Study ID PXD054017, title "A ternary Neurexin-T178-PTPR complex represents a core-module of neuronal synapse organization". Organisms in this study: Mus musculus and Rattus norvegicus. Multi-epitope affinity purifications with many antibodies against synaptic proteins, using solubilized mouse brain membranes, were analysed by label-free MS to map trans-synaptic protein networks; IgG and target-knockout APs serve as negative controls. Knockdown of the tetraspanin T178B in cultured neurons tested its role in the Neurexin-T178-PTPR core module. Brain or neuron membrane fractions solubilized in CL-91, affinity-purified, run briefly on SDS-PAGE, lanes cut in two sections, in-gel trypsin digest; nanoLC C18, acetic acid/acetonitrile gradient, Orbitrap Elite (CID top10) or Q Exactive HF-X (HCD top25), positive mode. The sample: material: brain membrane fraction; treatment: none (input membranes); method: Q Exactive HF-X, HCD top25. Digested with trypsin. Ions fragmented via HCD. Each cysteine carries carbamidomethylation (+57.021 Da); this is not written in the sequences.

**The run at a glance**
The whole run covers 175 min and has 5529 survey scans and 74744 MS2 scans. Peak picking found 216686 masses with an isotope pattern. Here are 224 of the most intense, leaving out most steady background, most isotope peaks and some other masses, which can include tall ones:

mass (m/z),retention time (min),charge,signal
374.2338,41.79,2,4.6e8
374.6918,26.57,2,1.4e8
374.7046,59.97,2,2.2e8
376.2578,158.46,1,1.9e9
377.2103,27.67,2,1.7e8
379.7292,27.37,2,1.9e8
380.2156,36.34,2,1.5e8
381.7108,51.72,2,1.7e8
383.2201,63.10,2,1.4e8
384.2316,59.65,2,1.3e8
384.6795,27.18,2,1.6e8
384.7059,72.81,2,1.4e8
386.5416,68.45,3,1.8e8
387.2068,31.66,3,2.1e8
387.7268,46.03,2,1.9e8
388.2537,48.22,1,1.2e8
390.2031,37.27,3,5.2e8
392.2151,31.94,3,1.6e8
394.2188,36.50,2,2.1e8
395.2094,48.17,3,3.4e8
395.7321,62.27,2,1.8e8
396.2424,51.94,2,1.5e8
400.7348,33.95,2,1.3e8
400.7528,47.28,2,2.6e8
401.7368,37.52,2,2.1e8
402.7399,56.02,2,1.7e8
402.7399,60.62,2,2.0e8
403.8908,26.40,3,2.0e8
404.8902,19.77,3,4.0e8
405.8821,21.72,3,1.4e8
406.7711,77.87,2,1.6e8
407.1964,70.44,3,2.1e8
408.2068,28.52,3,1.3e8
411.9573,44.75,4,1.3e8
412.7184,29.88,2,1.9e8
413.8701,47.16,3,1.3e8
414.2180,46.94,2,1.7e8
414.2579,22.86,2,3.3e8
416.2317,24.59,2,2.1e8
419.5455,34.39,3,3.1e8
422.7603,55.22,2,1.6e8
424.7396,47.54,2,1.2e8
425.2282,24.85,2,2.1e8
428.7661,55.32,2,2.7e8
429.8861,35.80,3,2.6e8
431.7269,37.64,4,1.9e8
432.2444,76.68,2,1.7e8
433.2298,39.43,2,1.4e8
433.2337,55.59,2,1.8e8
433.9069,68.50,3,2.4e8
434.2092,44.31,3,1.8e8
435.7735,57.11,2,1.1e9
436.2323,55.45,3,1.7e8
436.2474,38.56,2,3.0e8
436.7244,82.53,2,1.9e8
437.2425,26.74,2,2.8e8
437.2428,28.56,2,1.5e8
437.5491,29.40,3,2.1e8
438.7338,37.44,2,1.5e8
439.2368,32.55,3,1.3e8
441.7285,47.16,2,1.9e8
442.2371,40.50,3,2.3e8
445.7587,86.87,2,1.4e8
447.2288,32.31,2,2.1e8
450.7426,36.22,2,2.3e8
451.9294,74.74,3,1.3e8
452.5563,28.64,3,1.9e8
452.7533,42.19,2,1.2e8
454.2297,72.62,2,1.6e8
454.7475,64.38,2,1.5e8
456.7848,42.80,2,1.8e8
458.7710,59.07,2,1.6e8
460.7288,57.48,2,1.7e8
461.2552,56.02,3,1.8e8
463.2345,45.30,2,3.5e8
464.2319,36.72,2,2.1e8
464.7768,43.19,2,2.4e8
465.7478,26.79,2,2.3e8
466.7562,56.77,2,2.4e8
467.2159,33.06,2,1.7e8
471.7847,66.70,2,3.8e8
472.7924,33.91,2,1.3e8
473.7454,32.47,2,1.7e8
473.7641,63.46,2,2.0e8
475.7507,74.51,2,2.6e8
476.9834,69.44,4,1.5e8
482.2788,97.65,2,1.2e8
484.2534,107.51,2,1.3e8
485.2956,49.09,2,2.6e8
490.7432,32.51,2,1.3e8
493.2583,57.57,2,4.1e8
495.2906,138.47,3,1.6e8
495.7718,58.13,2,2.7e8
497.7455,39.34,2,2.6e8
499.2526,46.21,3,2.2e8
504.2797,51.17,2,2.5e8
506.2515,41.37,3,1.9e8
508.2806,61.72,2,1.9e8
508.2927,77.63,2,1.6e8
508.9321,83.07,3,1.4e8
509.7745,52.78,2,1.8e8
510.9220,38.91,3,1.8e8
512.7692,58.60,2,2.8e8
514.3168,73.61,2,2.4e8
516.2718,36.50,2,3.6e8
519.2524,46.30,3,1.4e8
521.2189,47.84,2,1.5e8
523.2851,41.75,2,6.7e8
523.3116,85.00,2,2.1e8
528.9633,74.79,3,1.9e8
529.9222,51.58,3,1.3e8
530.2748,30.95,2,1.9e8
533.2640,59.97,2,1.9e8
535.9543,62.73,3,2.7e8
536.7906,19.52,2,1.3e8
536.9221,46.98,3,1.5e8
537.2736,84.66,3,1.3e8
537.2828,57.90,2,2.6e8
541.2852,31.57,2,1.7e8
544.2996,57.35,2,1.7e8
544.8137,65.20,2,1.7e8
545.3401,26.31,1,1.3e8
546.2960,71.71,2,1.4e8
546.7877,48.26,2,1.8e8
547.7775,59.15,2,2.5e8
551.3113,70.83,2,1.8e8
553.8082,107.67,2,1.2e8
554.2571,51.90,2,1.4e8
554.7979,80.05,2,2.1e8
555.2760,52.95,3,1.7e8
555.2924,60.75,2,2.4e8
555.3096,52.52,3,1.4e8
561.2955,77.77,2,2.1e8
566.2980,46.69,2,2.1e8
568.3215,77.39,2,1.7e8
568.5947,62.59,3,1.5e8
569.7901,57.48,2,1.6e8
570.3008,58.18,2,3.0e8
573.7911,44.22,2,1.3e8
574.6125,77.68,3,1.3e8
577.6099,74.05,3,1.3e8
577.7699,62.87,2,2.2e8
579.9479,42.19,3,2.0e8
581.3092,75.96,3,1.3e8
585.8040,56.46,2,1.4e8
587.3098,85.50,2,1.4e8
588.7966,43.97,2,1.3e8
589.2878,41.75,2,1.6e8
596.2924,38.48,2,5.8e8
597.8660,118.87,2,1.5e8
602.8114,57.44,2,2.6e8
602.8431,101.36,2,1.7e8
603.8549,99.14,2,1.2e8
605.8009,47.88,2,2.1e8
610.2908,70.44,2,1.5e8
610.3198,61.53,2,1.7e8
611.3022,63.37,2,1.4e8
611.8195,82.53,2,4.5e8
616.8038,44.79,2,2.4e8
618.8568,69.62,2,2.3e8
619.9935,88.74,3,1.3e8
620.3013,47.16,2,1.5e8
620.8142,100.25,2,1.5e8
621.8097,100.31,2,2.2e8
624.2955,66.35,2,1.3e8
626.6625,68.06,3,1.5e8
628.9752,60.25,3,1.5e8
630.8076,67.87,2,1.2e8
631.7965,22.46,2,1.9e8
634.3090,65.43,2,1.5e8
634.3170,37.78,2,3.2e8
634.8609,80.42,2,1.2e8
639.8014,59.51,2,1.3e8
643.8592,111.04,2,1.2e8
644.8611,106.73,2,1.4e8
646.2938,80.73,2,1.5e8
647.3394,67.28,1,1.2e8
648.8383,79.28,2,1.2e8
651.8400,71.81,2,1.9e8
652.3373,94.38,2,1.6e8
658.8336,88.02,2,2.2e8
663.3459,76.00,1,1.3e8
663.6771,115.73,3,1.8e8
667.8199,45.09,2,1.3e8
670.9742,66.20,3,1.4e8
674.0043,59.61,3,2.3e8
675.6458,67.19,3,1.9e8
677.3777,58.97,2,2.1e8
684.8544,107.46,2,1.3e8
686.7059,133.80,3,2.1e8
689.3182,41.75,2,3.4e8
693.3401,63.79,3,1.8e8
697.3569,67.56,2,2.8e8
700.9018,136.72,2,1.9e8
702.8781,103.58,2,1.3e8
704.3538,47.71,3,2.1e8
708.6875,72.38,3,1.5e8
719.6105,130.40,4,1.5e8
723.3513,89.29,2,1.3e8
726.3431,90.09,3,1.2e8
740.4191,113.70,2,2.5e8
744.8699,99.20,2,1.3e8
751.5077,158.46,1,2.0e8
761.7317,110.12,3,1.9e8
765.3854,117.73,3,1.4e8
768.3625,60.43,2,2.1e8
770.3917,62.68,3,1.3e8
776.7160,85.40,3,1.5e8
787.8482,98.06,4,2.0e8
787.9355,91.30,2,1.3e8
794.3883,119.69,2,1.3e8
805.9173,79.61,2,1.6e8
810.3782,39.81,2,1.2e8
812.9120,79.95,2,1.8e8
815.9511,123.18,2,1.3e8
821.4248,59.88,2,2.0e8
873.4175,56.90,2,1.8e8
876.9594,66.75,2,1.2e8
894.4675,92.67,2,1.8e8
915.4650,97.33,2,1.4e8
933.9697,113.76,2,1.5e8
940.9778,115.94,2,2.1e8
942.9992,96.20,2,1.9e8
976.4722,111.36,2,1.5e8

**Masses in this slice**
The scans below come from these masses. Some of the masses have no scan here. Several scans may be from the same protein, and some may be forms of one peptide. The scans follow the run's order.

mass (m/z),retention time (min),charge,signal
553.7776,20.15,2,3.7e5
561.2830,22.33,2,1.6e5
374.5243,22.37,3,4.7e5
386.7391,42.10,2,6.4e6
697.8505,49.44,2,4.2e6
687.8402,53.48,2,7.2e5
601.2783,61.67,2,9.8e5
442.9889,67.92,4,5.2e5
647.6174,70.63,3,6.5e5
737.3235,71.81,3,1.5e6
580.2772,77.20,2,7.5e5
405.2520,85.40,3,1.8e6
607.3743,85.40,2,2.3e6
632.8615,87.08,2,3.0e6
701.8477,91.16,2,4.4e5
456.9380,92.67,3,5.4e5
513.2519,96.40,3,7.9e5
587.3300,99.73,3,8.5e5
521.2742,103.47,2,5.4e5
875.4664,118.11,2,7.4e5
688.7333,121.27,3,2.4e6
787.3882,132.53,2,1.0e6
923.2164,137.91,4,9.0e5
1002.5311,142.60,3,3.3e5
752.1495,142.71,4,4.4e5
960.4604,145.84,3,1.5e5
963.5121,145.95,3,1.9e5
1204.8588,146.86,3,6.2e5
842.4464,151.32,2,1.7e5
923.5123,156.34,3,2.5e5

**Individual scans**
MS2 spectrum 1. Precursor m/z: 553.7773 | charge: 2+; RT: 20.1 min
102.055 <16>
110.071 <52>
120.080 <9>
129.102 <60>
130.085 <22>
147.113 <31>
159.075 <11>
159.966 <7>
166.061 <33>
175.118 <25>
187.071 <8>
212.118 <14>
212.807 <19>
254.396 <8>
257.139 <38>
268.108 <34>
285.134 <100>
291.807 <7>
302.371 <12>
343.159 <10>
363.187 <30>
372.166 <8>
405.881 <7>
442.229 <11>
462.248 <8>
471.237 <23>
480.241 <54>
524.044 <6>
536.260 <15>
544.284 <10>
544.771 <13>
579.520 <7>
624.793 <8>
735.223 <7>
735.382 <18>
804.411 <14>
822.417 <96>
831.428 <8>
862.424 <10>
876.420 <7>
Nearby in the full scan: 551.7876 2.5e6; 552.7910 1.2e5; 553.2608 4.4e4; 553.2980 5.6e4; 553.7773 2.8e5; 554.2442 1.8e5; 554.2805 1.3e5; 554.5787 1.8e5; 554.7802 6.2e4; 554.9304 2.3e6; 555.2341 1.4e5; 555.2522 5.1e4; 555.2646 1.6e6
Possible peptides:
  FHSTTAVSEK	98%
Fragment ions:
mz,ion
102.055,immonium E
110.071,immonium H
120.080,immonium F
129.102,y_1-H2O
130.085,y_1-NH3
147.113,y_1
257.139,a_2
285.134,b_2
363.187,y_3
372.166,b_3
471.237,y_9-H2O^2
480.241,y_9^2
544.771,parent-H2O^2
735.382,y_7
804.411,y_8-H2O
822.417,y_8

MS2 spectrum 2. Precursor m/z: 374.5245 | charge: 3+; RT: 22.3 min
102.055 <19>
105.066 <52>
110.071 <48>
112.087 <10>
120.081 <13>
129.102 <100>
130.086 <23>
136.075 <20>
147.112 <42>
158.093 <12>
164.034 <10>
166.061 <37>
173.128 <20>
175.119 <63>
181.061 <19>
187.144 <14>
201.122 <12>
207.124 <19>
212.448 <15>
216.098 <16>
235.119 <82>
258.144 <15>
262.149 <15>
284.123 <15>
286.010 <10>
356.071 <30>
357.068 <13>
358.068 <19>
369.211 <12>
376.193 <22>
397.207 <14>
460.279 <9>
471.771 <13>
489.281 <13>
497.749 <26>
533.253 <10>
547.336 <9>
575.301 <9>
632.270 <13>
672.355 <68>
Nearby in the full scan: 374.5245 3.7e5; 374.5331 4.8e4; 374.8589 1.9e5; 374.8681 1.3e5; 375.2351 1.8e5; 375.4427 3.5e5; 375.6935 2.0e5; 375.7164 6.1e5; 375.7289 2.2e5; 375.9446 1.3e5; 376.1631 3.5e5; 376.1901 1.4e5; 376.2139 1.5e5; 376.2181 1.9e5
Possible peptides:
  SQPHPDAIEK	99%
Fragment ions:
mz,ion
102.055,immonium E
110.071,immonium H
129.102,y_1-H2O
130.086,y_1-NH3
147.112,y_1
216.098,b_2
258.144,y_2-H2O
284.123,internal PDA
397.207,internal PDAI
460.279,y_4
575.301,y_5
672.355,y_6

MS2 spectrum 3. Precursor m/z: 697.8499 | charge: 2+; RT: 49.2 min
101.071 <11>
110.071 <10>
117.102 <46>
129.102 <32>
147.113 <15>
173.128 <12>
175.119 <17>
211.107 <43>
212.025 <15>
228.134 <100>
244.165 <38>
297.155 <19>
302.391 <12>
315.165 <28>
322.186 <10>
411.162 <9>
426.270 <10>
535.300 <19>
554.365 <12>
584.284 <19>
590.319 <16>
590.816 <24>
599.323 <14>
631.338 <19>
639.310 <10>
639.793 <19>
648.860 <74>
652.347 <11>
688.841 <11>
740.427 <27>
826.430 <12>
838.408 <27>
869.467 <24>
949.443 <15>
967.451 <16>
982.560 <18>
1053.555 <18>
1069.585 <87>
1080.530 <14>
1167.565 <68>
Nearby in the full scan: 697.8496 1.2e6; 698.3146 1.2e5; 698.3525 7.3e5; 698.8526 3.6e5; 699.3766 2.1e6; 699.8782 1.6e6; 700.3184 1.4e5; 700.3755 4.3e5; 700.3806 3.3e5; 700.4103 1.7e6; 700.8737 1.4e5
Possible peptides: unknown

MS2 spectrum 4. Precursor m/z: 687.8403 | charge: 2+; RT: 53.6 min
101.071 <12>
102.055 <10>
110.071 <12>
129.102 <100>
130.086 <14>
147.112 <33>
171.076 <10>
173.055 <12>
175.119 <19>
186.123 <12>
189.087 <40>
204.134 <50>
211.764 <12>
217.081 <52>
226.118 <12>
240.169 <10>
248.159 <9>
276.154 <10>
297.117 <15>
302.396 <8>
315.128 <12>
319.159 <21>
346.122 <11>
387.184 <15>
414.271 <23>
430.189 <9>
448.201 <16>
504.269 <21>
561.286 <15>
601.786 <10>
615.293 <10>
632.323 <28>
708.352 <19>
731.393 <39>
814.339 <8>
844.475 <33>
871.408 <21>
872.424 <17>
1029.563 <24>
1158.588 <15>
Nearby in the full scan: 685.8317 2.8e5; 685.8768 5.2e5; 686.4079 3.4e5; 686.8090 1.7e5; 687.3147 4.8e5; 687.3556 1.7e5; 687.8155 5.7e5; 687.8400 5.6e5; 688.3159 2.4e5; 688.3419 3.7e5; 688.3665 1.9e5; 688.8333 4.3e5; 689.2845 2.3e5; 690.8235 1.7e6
Possible peptides:
  SEEGQLVQVEEK	99%
Fragment ions:
mz,ion
101.071,immonium Q
102.055,immonium E
129.102,y_1-H2O
130.086,y_1-NH3
147.112,y_1
189.087,a_2
217.081,b_2
276.154,y_2
297.117,internal EGQ-H2O
315.128,internal EGQ
346.122,b_3
387.184,y_3-H2O
504.269,y_4
615.293,y_5-NH3
632.323,y_5
731.393,y_6
844.475,y_7
871.408,b_8
872.424,b_8 isotope
1029.563,y_9
1158.588,y_10
Further peaks fit a co-eluting peptide: GDSDKYFIEDGK, 2+, precursor 687.31. Ions: b_2 173.055, y_2 204.134, y_3 319.159, y_4 448.201, y_5 561.286, y_6 708.352

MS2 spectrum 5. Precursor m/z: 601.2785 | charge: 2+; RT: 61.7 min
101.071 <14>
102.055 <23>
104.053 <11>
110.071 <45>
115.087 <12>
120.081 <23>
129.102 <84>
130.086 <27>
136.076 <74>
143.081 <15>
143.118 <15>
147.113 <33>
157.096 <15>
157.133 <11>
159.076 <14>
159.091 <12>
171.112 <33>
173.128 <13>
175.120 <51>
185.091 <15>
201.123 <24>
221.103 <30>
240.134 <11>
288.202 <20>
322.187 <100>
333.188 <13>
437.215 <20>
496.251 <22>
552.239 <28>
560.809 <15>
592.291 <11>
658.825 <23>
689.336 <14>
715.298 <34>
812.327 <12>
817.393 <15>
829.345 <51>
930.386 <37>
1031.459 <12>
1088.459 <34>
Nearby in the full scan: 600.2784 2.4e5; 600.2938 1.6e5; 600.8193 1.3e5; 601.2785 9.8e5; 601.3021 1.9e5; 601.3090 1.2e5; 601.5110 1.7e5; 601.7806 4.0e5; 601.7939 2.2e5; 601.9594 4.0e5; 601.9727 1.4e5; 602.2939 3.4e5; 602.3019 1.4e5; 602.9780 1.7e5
Possible peptides:
  LGTTNYDDFR	99%
Fragment ions:
mz,ion
120.081,immonium F
136.076,immonium Y
143.118,a_2
159.076,internal GT
171.112,b_2
175.120,y_1
322.187,y_2
437.215,y_3
552.239,y_4
715.298,y_5
812.327,y_6-NH3
829.345,y_6
930.386,y_7
1088.459,y_9

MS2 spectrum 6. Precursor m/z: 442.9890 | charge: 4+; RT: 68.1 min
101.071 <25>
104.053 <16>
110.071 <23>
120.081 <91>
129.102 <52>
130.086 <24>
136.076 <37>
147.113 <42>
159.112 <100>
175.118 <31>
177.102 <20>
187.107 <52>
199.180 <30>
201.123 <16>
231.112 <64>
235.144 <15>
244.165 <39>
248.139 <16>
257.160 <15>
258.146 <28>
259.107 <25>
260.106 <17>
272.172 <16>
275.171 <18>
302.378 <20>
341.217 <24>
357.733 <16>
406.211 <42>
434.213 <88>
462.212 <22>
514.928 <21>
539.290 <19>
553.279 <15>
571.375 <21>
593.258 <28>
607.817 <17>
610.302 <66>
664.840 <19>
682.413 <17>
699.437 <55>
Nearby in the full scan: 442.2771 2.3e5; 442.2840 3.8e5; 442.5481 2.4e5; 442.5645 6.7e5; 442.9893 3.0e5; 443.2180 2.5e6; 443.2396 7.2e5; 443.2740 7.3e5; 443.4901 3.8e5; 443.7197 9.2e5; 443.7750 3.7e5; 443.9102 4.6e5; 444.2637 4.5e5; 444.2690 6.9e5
Possible peptides:
  GAAGGGGRNRPAPYSRPK	60%
  anything else	40%
Fragment ions:
mz,ion
101.071,a_2
129.102,y_1-H2O
130.086,y_1-NH3
136.076,immonium Y
147.113,y_1
235.144,y_4-H2O^2
244.165,y_2

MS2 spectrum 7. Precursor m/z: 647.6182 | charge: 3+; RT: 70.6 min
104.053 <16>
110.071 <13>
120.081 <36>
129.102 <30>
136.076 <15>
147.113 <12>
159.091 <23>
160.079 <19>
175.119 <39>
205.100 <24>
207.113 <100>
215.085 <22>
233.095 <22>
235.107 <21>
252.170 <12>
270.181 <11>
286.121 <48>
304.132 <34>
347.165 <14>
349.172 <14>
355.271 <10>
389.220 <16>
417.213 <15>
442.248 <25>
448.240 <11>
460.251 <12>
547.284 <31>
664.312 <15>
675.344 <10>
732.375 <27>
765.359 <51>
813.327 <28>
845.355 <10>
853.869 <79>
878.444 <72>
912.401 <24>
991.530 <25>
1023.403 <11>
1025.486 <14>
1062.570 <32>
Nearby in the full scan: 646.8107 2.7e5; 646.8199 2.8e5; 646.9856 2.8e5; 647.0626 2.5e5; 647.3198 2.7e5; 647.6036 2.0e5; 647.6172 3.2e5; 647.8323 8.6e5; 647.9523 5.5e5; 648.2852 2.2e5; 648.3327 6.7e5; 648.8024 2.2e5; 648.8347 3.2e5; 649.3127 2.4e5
Possible peptides:
  SFSEDREDGWGQSLGDR	99%
Fragment ions:
mz,ion
120.081,immonium F
159.091,immonium W
175.119,y_1
207.113,a_2
235.107,b_2
304.132,b_3-H2O
347.165,y_3
460.251,y_4
547.284,y_5
675.344,y_6
845.355,y_15-NH3^2
853.869,y_15^2
1023.403,b_9
Further peaks fit a co-eluting peptide: MTAILTTDVSDK, 2+, precursor 647.83. Ions: y_1 147.113, b_2 233.095, y_3 349.172, b_4 417.213, y_4 448.240, y_6 664.312, y_7 765.359, y_8 878.444, y_9 991.530, y_10 1062.570

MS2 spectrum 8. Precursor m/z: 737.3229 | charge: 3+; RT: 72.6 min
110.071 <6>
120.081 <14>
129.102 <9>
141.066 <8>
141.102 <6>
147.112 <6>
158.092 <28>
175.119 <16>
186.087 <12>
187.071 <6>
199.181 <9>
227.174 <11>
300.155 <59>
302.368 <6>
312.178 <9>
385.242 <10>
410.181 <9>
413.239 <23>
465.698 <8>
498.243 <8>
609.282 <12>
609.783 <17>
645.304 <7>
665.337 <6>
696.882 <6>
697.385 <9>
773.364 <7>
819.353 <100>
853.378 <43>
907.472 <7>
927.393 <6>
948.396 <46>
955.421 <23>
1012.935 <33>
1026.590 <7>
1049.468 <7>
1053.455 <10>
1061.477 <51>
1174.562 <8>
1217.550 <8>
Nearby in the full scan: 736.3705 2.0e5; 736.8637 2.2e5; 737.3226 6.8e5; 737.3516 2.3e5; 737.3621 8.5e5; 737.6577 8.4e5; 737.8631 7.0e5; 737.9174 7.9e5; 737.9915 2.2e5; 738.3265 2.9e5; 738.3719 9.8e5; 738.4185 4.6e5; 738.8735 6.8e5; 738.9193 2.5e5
Possible peptides: no peptide assigned

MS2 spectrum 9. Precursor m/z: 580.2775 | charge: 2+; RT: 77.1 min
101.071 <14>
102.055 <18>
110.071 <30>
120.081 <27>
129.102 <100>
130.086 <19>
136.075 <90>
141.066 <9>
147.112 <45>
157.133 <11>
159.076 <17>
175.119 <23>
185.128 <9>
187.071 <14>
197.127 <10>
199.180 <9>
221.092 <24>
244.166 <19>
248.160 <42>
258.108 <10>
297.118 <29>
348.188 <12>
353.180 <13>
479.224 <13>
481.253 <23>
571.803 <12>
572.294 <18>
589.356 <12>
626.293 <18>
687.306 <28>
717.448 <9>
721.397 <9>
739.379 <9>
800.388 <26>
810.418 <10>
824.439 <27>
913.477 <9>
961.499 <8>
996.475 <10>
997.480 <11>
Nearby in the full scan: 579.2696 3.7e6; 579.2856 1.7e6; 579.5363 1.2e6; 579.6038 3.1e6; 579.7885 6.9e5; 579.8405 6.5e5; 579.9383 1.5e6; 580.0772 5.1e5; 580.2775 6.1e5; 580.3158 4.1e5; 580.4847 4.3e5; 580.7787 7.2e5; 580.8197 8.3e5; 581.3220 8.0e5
Possible peptides:
  YGEALFMNSK	99%
Fragment ions:
mz,ion
102.055,immonium E
120.081,immonium F
129.102,y_1-H2O
130.086,y_1-NH3
136.075,immonium Y
147.112,y_1
221.092,b_2
258.108,internal GEA
348.188,y_3
479.224,y_4
626.293,y_5
739.379,y_6
810.418,y_7
996.475,y_9
997.480,y_9 isotope

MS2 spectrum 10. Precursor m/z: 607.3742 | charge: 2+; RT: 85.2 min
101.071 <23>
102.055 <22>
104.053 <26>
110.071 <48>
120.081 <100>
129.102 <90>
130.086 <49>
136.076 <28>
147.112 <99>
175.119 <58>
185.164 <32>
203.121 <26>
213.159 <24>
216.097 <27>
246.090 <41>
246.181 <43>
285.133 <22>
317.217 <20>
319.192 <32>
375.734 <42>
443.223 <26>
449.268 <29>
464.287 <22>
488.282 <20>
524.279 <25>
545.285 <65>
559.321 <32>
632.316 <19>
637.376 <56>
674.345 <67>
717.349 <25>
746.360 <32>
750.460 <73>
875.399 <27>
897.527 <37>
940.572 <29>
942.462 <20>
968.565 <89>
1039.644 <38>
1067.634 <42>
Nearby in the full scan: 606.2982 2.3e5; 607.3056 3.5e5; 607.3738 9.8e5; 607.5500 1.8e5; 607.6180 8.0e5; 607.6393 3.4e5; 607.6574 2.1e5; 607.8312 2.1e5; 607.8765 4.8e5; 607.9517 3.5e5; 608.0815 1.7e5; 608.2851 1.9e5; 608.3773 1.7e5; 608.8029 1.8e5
Possible peptides:
  RGPVNIIFAVK	99%
Fragment ions:
mz,ion
120.081,immonium F
129.102,y_1-H2O
130.086,y_1-NH3
147.112,y_1
246.181,y_2
317.217,y_3
319.192,b_6^2
375.734,b_7^2
449.268,b_8^2
464.287,y_4
488.282,internal NIIF
637.376,b_6
750.460,b_7
897.527,b_8
940.572,a_9
968.565,b_9
1039.644,a_10
1067.634,b_10
Further peaks fit a co-eluting peptide: FHTFVQDAESNPLCR, 3+, precursor 607.62. Ions: y_1 175.119, b_2 285.133, y_4 545.285, b_5 632.316, y_6 746.360, b_7 875.399

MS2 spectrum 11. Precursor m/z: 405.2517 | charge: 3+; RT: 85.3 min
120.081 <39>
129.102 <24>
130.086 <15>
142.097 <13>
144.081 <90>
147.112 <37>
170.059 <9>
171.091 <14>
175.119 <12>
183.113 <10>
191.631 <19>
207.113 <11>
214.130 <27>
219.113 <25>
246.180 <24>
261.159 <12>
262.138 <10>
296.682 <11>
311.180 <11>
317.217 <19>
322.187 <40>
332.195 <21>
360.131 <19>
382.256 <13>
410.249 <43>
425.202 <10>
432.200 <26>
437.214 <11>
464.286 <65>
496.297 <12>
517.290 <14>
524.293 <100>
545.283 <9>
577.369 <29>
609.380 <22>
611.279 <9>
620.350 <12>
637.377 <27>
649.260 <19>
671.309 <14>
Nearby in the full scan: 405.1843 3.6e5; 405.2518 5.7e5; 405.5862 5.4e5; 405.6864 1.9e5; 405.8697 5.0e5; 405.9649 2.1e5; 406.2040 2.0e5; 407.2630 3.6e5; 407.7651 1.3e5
Same neutral mass as scan 10, at another charge and at about the same time. The peaks in common include scan 10's b_6, y_1, y_2, y_3 and y_4.
Possible peptides:
  RGPVNIIFAVK	99%
Fragment ions:
mz,ion
120.081,immonium F
129.102,y_1-H2O
130.086,y_1-NH3
147.112,y_1
214.130,b_2
219.113,internal FA
246.180,y_2
261.159,internal IF
311.180,b_3
317.217,y_3
332.195,internal IFA
382.256,a_4
410.249,b_4
464.286,y_4
496.297,a_5
524.293,b_5
577.369,y_5
609.380,a_6
620.350,b_6-NH3
637.377,b_6
Further peaks fit a co-eluting peptide: RMGSISFDFR, 3+, precursor 405.87. Ions: y_1 175.119, y_2 322.187, b_4 432.200, y_3 437.214, b_5 545.283, y_5 671.309

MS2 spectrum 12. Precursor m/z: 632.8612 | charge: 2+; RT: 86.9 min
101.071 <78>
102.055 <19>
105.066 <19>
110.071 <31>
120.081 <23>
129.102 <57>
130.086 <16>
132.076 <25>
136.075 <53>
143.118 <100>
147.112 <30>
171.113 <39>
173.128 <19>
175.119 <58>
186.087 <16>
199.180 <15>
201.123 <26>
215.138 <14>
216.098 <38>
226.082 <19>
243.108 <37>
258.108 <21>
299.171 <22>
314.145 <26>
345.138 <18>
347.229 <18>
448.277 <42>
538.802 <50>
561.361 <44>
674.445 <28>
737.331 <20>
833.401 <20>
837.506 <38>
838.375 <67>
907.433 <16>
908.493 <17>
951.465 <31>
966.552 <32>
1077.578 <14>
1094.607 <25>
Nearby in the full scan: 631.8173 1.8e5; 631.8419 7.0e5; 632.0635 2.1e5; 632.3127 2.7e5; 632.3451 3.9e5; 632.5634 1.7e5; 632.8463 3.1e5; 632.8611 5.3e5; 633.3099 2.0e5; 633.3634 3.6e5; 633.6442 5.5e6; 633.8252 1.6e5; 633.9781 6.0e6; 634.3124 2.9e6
Possible peptides:
  AVQEYIITSIK	99%
Fragment ions:
mz,ion
101.071,immonium Q
102.055,immonium E
129.102,y_1-H2O
130.086,y_1-NH3
136.075,immonium Y
143.118,a_2
147.112,y_1
171.113,b_2
173.128,internal SI-CO
201.123,internal SI
215.138,internal IT
258.108,internal QE
299.171,b_3
347.229,y_3
448.277,y_4
538.802,y_9-H2O^2
561.361,y_5
674.445,y_6
837.506,y_7
966.552,y_8
1077.578,y_9-NH3
1094.607,y_9

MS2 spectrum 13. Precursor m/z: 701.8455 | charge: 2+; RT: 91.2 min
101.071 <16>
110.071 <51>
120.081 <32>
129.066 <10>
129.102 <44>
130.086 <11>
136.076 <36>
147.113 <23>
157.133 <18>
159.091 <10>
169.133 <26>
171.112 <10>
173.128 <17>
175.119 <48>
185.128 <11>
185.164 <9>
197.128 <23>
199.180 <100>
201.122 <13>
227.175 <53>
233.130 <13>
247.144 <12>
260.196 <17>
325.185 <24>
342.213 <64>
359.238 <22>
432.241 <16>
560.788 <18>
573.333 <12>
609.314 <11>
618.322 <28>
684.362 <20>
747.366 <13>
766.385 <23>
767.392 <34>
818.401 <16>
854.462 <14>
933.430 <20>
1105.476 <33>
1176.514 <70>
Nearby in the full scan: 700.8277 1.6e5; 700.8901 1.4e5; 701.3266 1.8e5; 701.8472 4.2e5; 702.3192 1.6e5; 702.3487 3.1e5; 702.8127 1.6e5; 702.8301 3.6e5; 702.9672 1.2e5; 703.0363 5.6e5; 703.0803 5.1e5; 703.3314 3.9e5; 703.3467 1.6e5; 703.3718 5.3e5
Possible peptides:
  LLAGDDAEWGDLK	99%
Fragment ions:
mz,ion
129.102,y_1-H2O
130.086,y_1-NH3
147.113,y_1
159.091,immonium W
199.180,a_2
227.175,b_2
260.196,y_2
432.241,y_4
618.322,y_5
747.366,y_6
818.401,y_7
933.430,y_8
1105.476,y_10
1176.514,y_11

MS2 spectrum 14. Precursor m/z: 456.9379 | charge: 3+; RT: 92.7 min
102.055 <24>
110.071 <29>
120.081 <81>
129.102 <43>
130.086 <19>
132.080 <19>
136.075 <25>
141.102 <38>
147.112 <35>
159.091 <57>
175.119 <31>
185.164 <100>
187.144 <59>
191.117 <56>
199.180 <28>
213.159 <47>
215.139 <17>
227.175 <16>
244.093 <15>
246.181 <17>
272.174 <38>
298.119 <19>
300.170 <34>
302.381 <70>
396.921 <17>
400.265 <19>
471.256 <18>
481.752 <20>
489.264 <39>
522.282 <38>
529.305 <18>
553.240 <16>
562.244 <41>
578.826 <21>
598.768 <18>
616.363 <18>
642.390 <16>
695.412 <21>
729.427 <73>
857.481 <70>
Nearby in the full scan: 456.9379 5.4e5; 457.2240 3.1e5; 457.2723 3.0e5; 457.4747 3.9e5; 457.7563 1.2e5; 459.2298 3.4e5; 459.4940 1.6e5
Possible peptides:
  VLLWQSLEKPR	99%
Fragment ions:
mz,ion
102.055,immonium E
159.091,immonium W
175.119,y_1
185.164,a_2
213.159,b_2
272.174,y_2
400.265,y_3
522.282,y_8^2
529.305,y_4
578.826,y_9^2
642.390,y_5
729.427,y_6
857.481,y_7

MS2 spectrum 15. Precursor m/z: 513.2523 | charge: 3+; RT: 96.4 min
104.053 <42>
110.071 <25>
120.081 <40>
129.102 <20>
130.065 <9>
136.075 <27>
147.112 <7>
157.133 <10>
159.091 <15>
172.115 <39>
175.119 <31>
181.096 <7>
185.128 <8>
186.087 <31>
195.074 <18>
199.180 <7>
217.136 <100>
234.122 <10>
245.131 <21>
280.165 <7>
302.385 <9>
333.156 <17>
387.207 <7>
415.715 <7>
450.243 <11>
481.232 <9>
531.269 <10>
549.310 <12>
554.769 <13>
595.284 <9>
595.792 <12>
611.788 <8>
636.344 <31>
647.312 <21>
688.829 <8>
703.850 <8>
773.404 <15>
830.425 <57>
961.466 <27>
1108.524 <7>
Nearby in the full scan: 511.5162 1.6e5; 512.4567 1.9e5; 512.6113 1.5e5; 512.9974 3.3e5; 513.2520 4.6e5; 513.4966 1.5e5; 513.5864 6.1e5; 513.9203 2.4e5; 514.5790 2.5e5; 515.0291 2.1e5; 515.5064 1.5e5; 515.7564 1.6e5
Possible peptides:
  MLANFMGHSVFQR	99%
Fragment ions:
mz,ion
104.053,immonium M
110.071,immonium H
120.081,immonium F
157.133,internal LA-CO
175.119,y_1
185.128,internal LA
186.087,internal AN
217.136,a_2
245.131,b_2
333.156,internal ANF
387.207,y_6^2
415.715,y_7^2
450.243,y_3
481.232,y_8^2
549.310,y_4
554.769,y_9^2
611.788,y_10^2
636.344,y_5
647.312,y_11^2
703.850,y_12^2
773.404,y_6
830.425,y_7
961.466,y_8
1108.524,y_9

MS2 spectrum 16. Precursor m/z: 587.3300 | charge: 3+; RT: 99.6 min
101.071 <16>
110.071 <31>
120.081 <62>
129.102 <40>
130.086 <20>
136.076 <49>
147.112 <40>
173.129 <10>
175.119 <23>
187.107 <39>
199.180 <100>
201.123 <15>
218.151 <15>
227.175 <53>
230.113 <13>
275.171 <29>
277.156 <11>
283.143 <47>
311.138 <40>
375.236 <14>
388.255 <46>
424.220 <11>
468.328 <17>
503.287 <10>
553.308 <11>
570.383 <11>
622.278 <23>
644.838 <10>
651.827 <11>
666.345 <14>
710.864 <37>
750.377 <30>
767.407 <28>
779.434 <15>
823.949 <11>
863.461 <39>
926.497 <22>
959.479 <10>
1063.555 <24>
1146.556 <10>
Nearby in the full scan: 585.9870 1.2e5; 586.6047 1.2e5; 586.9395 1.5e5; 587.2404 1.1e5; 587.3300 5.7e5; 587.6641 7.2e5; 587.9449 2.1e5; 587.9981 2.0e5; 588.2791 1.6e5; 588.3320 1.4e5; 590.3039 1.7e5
Possible peptides:
  ILITQQHFIYDIGAK	99%
Fragment ions:
mz,ion
101.071,immonium Q
110.071,immonium H
120.081,immonium F
129.102,y_1-H2O
130.086,y_1-NH3
136.076,immonium Y
147.112,y_1
199.180,a_2
201.123,y_2-NH3
218.151,y_2
227.175,b_2
230.113,internal TQ
275.171,y_3
277.156,internal IY
388.255,y_4
424.220,internal FIY
503.287,y_5
651.827,y_11-NH3^2
666.345,y_6
710.864,y_12^2
767.407,y_13^2
779.434,y_7
823.949,y_14^2
926.497,y_8
1063.555,y_9

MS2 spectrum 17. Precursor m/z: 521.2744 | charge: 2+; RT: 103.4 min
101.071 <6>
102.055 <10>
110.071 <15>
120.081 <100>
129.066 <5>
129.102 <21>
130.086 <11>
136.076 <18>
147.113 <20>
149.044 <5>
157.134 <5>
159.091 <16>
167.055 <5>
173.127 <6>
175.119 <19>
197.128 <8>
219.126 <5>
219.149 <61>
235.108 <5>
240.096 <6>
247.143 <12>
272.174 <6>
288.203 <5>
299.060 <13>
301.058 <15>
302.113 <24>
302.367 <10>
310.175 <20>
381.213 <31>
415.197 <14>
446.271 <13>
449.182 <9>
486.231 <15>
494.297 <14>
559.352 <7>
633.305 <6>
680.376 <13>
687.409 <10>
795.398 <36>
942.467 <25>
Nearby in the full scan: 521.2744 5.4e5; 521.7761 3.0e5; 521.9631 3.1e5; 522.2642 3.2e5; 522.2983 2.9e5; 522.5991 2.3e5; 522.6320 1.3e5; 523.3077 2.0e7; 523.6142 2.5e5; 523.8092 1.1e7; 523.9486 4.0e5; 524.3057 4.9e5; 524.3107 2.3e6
Possible peptides:
  VFDWIAYK	99%
Fragment ions:
mz,ion
120.081,immonium F
129.102,y_1-H2O
130.086,y_1-NH3
136.076,immonium Y
147.113,y_1
159.091,immonium W
219.149,a_2
235.108,internal AY
247.143,b_2
302.113,internal DW
310.175,y_2
381.213,y_3
415.197,internal DWI
449.182,internal FDW
486.231,internal DWIA
494.297,y_4
680.376,y_5
795.398,y_6
942.467,y_7

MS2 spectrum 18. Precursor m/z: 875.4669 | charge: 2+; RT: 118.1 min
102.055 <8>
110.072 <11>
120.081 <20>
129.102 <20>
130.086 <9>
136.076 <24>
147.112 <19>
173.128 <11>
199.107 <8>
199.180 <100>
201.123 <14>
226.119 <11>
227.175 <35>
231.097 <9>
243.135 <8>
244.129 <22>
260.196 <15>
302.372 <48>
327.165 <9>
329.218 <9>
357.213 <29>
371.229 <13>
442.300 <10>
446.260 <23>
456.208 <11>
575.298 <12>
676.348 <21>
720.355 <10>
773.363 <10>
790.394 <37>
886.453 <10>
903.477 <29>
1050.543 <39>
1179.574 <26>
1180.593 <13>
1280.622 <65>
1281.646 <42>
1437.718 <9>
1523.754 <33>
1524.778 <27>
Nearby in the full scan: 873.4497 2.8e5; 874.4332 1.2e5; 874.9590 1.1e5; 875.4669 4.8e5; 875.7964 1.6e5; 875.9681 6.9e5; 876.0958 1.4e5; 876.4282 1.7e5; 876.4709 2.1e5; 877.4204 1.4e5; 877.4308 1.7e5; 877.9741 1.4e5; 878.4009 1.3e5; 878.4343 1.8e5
Possible peptides:
  LISGVTEFLNTEGELK	99%
Fragment ions:
mz,ion
102.055,immonium E
120.081,immonium F
129.102,y_1-H2O
130.086,y_1-NH3
147.112,y_1
173.128,internal IS-CO
199.180,a_2
201.123,internal IS
226.119,internal SGV-H2O
227.175,b_2
231.097,internal TE
243.135,internal EL
244.129,internal SGV
260.196,y_2
357.213,internal ISGV
371.229,b_4
446.260,y_4
575.298,y_5
676.348,y_6
773.363,y_7-NH3
790.394,y_7
886.453,y_8-NH3
903.477,y_8
1050.543,y_9
1280.622,y_11
1281.646,y_11 isotope
1523.754,y_14
1524.778,y_14 isotope

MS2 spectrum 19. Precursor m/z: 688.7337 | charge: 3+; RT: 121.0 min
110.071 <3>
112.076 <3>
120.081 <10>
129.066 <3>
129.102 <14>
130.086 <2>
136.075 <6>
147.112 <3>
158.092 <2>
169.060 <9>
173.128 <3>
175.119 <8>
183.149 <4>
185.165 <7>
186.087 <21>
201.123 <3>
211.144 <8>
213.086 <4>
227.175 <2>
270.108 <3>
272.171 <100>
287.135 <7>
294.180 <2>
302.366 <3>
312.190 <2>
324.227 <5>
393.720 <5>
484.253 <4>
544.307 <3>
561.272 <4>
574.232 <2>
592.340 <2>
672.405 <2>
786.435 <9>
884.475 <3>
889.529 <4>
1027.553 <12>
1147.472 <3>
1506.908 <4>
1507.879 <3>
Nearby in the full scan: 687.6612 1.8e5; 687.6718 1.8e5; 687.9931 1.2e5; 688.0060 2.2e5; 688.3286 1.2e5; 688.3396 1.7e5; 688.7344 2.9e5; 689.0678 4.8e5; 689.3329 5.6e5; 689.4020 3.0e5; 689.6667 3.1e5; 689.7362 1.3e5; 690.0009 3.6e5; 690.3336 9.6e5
Possible peptides:
  GQTPLILSVKPSFLVPDPR	90%
Fragment ions:
mz,ion
120.081,immonium F
158.092,a_2
169.060,b_2-NH3
173.128,internal LS-CO
175.119,y_1
183.149,internal PL-CO
186.087,b_2
201.123,internal LS
211.144,internal PL
213.086,internal PD
227.175,internal LI
270.108,b_3-NH3
272.171,y_2
287.135,b_3
294.180,internal TPL-H2O
312.190,internal TPL
324.227,internal PLI
484.253,y_4
544.307,internal PSFLV
592.340,b_6-H2O
889.529,y_16^2
1027.553,y_9

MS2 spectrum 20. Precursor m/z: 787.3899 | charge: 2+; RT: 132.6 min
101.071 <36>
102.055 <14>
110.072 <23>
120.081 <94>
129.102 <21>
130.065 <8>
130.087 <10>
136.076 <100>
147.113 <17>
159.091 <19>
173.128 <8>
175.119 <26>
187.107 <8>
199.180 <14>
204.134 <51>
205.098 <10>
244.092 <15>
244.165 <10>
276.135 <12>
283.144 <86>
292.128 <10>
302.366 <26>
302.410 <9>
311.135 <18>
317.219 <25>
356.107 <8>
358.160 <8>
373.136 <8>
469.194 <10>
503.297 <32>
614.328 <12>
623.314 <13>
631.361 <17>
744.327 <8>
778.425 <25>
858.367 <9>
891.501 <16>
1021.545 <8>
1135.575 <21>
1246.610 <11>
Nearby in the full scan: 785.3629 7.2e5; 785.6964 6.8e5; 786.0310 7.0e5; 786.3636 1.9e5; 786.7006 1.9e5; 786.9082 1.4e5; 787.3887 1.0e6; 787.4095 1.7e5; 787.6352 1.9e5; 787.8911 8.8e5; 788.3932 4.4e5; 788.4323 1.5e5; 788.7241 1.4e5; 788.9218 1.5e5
Possible peptides:
  FYQDELFQWLGK	99%
Fragment ions:
mz,ion
101.071,immonium Q
102.055,immonium E
120.081,immonium F
129.102,y_1-H2O
130.087,y_1-NH3
136.076,immonium Y
147.113,y_1
159.091,immonium W
187.107,y_2-NH3
204.134,y_2
244.092,internal QD
276.135,internal FQ
283.144,a_2
292.128,internal YQ
311.135,b_2
317.219,y_3
358.160,internal DEL
373.136,internal QDE
503.297,y_4
614.328,y_5-NH3
623.314,y_10-H2O^2
631.361,y_5
778.425,y_6
891.501,y_7
1135.575,y_9
1246.610,y_10-NH3

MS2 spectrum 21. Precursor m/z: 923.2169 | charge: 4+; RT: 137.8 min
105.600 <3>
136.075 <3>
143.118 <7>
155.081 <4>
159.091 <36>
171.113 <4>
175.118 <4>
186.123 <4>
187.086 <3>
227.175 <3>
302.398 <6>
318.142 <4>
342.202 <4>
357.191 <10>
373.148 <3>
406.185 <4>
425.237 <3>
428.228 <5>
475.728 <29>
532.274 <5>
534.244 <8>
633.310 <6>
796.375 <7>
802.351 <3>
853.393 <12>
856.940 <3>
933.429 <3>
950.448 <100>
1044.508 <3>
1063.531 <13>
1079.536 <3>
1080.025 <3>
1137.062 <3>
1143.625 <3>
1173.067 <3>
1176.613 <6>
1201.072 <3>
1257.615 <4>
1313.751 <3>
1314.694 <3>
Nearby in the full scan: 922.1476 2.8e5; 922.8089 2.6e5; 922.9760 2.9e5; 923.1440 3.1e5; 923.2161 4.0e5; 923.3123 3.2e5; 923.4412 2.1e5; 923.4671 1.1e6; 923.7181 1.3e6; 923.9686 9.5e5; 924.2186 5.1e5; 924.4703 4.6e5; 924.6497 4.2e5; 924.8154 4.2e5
Possible peptides:
  GLWADCVMATGLYHCKPLVDILILPGYVQACR	90%
Fragment ions:
mz,ion
136.075,immonium Y
143.118,a_2
155.081,internal PG
159.091,immonium W
171.113,b_2
175.118,y_1
227.175,internal IL
318.142,internal PGY
342.202,internal DIL
357.191,b_3
373.148,internal WAD
406.185,y_3
425.237,internal PLVD
428.228,b_4
475.728,y_8^2
532.274,y_9^2
534.244,y_4
633.310,y_5
796.375,y_6
802.351,b_7
853.393,y_7
950.448,y_8
1063.531,y_9
1176.613,y_10
1201.072,b_21^2
1257.615,b_22^2

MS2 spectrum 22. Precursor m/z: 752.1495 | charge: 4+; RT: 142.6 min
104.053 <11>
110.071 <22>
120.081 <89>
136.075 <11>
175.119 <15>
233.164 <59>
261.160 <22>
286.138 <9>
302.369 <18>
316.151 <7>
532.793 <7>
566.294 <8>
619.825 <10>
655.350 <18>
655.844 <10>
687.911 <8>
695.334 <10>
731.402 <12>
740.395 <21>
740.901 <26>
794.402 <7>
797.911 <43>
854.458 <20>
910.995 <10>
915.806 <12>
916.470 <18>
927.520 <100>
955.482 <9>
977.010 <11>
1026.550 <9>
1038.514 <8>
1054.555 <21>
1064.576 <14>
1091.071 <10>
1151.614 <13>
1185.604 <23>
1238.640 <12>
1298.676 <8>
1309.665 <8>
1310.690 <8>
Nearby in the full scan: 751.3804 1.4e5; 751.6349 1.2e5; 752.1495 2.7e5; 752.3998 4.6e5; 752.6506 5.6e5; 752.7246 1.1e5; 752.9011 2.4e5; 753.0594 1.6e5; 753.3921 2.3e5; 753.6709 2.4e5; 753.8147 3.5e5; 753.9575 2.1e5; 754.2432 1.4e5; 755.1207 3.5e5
Possible peptides:
  FLTDVLHEVMLLDGLASSHPVSQEVLR	99%
Fragment ions:
mz,ion
104.053,immonium M
110.071,immonium H
120.081,immonium F
175.119,y_1
233.164,a_2
261.160,b_2
286.138,internal LDG
316.151,internal TDV
532.793,y_9^2
619.825,y_11^2
655.350,y_12^2
655.844,y_12^2 isotope
731.402,y_6
740.395,y_14^2
740.901,y_14^2 isotope
797.911,y_15^2
854.458,y_16^2
910.995,y_17^2
915.806,y_25^3
927.520,y_8
955.482,b_8
1026.550,a_9
1054.555,b_9
1064.576,y_9
1151.614,y_10
1185.604,b_10
1238.640,y_11
1298.676,b_11
1309.665,y_12
1310.690,y_12 isotope

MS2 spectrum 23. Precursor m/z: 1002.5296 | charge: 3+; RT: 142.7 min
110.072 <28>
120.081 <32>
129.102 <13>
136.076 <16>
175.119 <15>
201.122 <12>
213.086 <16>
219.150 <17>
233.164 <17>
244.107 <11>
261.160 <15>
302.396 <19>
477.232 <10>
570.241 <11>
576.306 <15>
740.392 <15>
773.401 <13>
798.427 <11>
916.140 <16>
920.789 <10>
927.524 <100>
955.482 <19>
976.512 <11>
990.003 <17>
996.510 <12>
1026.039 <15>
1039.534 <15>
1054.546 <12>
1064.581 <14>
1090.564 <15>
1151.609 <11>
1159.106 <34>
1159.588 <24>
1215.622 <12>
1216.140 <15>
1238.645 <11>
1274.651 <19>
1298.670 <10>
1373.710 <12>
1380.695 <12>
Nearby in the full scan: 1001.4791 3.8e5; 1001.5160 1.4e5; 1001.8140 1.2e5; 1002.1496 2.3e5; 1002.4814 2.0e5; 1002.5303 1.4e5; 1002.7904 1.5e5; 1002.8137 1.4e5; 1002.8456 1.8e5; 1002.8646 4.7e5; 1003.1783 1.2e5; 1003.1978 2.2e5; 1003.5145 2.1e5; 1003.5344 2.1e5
Same neutral mass as scan 22, at another charge and at about the same time. Shared peaks include scan 22's b_9, b_11, y_1, y_8, y_9, y_10, y_11 and y_14^2.
Possible peptides:
  FLTDVLHEVMLLDGLASSHPVSQEVLR	99%
Fragment ions:
mz,ion
110.072,immonium H
120.081,immonium F
175.119,y_1
233.164,a_2
261.160,b_2
477.232,b_4
576.306,b_5
740.392,y_14^2
927.524,y_8
955.482,b_8
976.512,y_18^2
996.510,parent-H2O^3
1026.039,y_19^2
1054.546,b_9
1064.581,y_9
1090.564,y_20^2
1151.609,y_10
1159.106,y_21^2
1159.588,y_21^2 isotope
1215.622,y_22^2
1216.140,y_22^2 isotope
1238.645,y_11
1298.670,b_11

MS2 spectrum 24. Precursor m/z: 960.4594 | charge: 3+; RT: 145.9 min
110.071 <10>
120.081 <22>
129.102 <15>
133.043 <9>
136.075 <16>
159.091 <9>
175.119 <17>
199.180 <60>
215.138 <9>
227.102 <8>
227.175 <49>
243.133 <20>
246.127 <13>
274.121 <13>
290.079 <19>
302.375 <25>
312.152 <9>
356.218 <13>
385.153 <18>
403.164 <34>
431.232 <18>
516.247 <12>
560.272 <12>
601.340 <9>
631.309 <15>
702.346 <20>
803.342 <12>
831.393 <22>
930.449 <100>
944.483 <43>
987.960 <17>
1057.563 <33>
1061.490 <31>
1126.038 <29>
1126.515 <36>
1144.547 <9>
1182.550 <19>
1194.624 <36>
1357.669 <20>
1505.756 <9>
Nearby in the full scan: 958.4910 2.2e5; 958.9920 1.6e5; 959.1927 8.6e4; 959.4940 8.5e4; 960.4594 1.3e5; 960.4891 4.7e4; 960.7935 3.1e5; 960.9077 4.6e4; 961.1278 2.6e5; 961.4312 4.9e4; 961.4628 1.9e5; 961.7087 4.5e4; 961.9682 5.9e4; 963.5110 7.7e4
Possible peptides:
  LLECLEFDPEEFYHLLEAAEGQAR	99%
Fragment ions:
mz,ion
110.071,immonium H
120.081,immonium F
133.043,immonium C(cam)
136.075,immonium Y
175.119,y_1
199.180,a_2
215.138,internal LE-CO
227.102,internal PE
227.175,b_2
243.133,internal LE
246.127,internal CL-CO
274.121,internal CL
290.079,internal EC
356.218,b_3
385.153,internal LEC-H2O
403.164,internal LEC
431.232,y_4
516.247,b_4
560.272,y_5
631.309,y_6
702.346,y_7
803.342,internal PEEFYH
831.393,y_8
930.449,y_16^2
944.483,y_9
987.960,y_17^2
1057.563,y_10
1061.490,y_18^2
1126.038,y_19^2
1182.550,y_20^2
1194.624,y_11
1357.669,y_12

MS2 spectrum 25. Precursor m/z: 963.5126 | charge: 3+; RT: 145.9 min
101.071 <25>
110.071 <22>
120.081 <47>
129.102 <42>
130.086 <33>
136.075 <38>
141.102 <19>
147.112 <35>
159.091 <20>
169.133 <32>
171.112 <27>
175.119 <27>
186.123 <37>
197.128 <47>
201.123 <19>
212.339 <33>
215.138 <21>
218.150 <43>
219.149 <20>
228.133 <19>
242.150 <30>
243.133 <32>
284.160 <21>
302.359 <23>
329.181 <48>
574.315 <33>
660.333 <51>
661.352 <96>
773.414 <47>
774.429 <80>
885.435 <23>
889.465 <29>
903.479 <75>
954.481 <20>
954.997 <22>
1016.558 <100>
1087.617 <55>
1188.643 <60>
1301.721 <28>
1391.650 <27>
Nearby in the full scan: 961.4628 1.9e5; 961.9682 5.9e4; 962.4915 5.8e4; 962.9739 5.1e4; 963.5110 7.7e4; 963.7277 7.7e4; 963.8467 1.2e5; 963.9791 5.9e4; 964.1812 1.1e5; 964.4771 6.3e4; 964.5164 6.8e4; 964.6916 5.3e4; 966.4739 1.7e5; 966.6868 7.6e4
Possible peptides:
  GLASPAYLSLSSEDPVLTALELSNELAK	99%
Fragment ions:
mz,ion
129.102,y_1-H2O
130.086,y_1-NH3
136.075,immonium Y
147.112,y_1
169.133,internal PV-CO
171.112,b_2
197.128,internal PV
201.123,y_2-NH3
215.138,internal LT
218.150,y_2
242.150,b_3
243.133,internal LE
329.181,b_4
574.315,y_5
660.333,b_7
661.352,y_6
773.414,b_8
774.429,y_7
903.479,y_8
1016.558,y_9
1087.617,y_10
1188.643,y_11
1301.721,y_12
1391.650,b_14

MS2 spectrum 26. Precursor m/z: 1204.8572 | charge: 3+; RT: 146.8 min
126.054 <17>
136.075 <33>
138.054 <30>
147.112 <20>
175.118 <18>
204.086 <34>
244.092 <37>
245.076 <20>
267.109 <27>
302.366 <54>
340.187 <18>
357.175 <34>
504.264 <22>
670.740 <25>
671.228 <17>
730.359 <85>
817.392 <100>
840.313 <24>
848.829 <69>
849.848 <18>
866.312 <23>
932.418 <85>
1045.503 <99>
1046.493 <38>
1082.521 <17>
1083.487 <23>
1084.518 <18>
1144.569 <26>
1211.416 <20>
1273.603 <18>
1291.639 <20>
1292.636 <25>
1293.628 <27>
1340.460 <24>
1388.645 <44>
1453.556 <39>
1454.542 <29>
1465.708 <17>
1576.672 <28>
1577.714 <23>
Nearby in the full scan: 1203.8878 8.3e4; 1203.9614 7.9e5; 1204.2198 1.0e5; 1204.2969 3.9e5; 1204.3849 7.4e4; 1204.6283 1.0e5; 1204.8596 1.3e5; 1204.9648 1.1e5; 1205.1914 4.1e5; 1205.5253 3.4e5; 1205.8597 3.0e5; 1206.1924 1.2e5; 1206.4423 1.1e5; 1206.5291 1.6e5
Possible peptides:
  EHFCEYTEDELNEILNGMDEVLDSPEDLEK	99%
Fragment ions:
mz,ion
136.075,immonium Y
147.112,y_1
244.092,internal NE
245.076,internal ED
267.109,b_2
357.175,y_6-NH3^2
504.264,y_4
670.740,b_10^2
730.359,y_6
817.392,y_7
840.313,b_13-NH3^2
848.829,b_13^2
866.312,b_6
932.418,y_8
1045.503,y_9
1046.493,y_9 isotope
1144.569,y_10
1211.416,b_9
1273.603,y_11
1340.460,b_10
1388.645,y_12
1453.556,b_11
1454.542,b_11 isotope

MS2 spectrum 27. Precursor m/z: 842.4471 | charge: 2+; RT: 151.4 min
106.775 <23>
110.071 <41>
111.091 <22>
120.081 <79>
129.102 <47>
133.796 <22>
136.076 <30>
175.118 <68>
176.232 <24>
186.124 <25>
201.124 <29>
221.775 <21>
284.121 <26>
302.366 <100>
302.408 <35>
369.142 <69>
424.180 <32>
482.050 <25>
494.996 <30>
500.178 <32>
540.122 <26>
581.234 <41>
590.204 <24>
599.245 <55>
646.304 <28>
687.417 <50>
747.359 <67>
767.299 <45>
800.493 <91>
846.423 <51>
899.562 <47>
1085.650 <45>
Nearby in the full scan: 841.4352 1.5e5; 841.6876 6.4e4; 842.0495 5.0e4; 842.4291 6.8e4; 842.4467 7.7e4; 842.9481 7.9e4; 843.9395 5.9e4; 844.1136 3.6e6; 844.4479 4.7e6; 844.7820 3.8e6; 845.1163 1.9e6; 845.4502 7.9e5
Possible peptides:
  (pyro)-QWAETWVLTLAGVAR	90%
Fragment ions:
mz,ion
175.118,y_1
581.234,b_5-H2O
599.245,b_5
687.417,y_7
767.299,b_6-H2O
800.493,y_8
899.562,y_9
1085.650,y_10

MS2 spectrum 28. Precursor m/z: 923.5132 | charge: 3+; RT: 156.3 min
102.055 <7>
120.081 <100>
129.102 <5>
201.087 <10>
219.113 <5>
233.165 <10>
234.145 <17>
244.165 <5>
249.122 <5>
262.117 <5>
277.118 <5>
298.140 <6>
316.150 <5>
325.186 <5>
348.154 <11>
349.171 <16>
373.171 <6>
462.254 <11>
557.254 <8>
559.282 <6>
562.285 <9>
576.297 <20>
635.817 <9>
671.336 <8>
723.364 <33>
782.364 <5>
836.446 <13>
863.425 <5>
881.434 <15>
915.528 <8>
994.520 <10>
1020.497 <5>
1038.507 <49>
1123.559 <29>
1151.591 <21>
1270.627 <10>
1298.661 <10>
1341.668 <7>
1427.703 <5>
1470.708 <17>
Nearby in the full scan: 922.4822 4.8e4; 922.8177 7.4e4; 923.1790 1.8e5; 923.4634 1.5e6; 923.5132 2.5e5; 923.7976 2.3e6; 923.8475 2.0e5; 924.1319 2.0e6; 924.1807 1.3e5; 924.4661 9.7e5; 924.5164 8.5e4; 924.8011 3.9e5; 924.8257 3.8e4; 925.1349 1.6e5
Possible peptides:
  NESIDVEVVQLISAEILPYANLIPK selected as M+1	60%
  YGENGRLSFFGLEKLLTNLGLGEIK	10%
  anything else	30%
Fragment ions for the first candidate:
mz,ion
102.055,immonium E
129.102,y_1-H2O
244.165,y_2
915.528,y_8

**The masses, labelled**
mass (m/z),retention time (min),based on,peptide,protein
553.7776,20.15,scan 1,FHSTTAVSEK,Trhde
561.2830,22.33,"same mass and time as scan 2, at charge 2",SQPHPDAIEK,Ston2
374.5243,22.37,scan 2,SQPHPDAIEK,Ston2
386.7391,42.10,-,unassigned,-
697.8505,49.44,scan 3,unassigned,-
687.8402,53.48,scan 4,SEEGQLVQVEEK,Abcc5
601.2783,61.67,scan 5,LGTTNYDDFR,Ston2
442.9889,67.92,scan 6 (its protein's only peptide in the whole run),GAAGGGGRNRPAPYSRPK (uncertain),"Alyref, if the peptide is right (rests on one peptide)"
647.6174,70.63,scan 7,SFSEDREDGWGQSLGDR,Mast3
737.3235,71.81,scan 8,unassigned,-
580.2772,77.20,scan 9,YGEALFMNSK,Trhde
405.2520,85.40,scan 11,RGPVNIIFAVK,Kiaa1549
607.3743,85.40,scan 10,RGPVNIIFAVK,Kiaa1549
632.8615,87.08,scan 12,AVQEYIITSIK,Kiaa1549
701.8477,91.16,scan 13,LLAGDDAEWGDLK,Lrp4
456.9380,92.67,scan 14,VLLWQSLEKPR,Lrp4
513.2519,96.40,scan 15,MLANFMGHSVFQR,Trhde
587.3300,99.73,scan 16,ILITQQHFIYDIGAK,Trhde
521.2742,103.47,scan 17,VFDWIAYK,Trhde
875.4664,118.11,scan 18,LISGVTEFLNTEGELK,Trhde
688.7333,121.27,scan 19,GQTPLILSVKPSFLVPDPR,Kiaa1549
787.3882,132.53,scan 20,FYQDELFQWLGK,Trhde
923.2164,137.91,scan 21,GLWADCVMATGLYHCKPLVDILILPGYVQACR,Cldn11
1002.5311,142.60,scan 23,FLTDVLHEVMLLDGLASSHPVSQEVLR,Trhde
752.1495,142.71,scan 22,FLTDVLHEVMLLDGLASSHPVSQEVLR,Trhde
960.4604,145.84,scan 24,LLECLEFDPEEFYHLLEAAEGQAR,Mast3
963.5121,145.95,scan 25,GLASPAYLSLSSEDPVLTALELSNELAK,Trpc3
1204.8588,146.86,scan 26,EHFCEYTEDELNEILNGMDEVLDSPEDLEK,Ank2
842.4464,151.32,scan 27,(pyro)-QWAETWVLTLAGVAR,Mon2
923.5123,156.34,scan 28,NESIDVEVVQLISAEILPYANLIPK selected as M+1 (uncertain),"Mon2, if the peptide is right"

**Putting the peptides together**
- Scans 1, 9, 15, 16, 17, 18, 20, 22 and 23: 8 peptides of Thyrotropin-releasing hormone-degrading ectoenzyme (Trhde, Q8K093). These scans cover residues 530-556, 563-570, 578-590, 654-668, 918-927, 993-1018 and 1051-1062 of its 1066 residues.
- Scans 2 and 5: 2 peptides of Stonin-2 (Ston2, Q8BZ60). These scans cover residues 372-381 and 527-536 of its 895 residues.
- Scans 7 and 24: 2 peptides of Microtubule-associated serine/threonine-protein kinase 3 (Mast3, Q3U214). These scans cover residues 304-327 and 748-764 of its 1321 residues.
- Scans 10, 11, 12 and 19: 3 peptides of UPF0606 protein KIAA1549 (Kiaa1549, Q68FD9). These scans cover residues 955-965, 1015-1033 and 1096-1106 of its 1940 residues.
- Scans 13 and 14: 2 peptides of Low-density lipoprotein receptor-related protein 4 (Lrp4, Q8VI56). These scans cover residues 547-557 and 1815-1827 of its 1905 residues.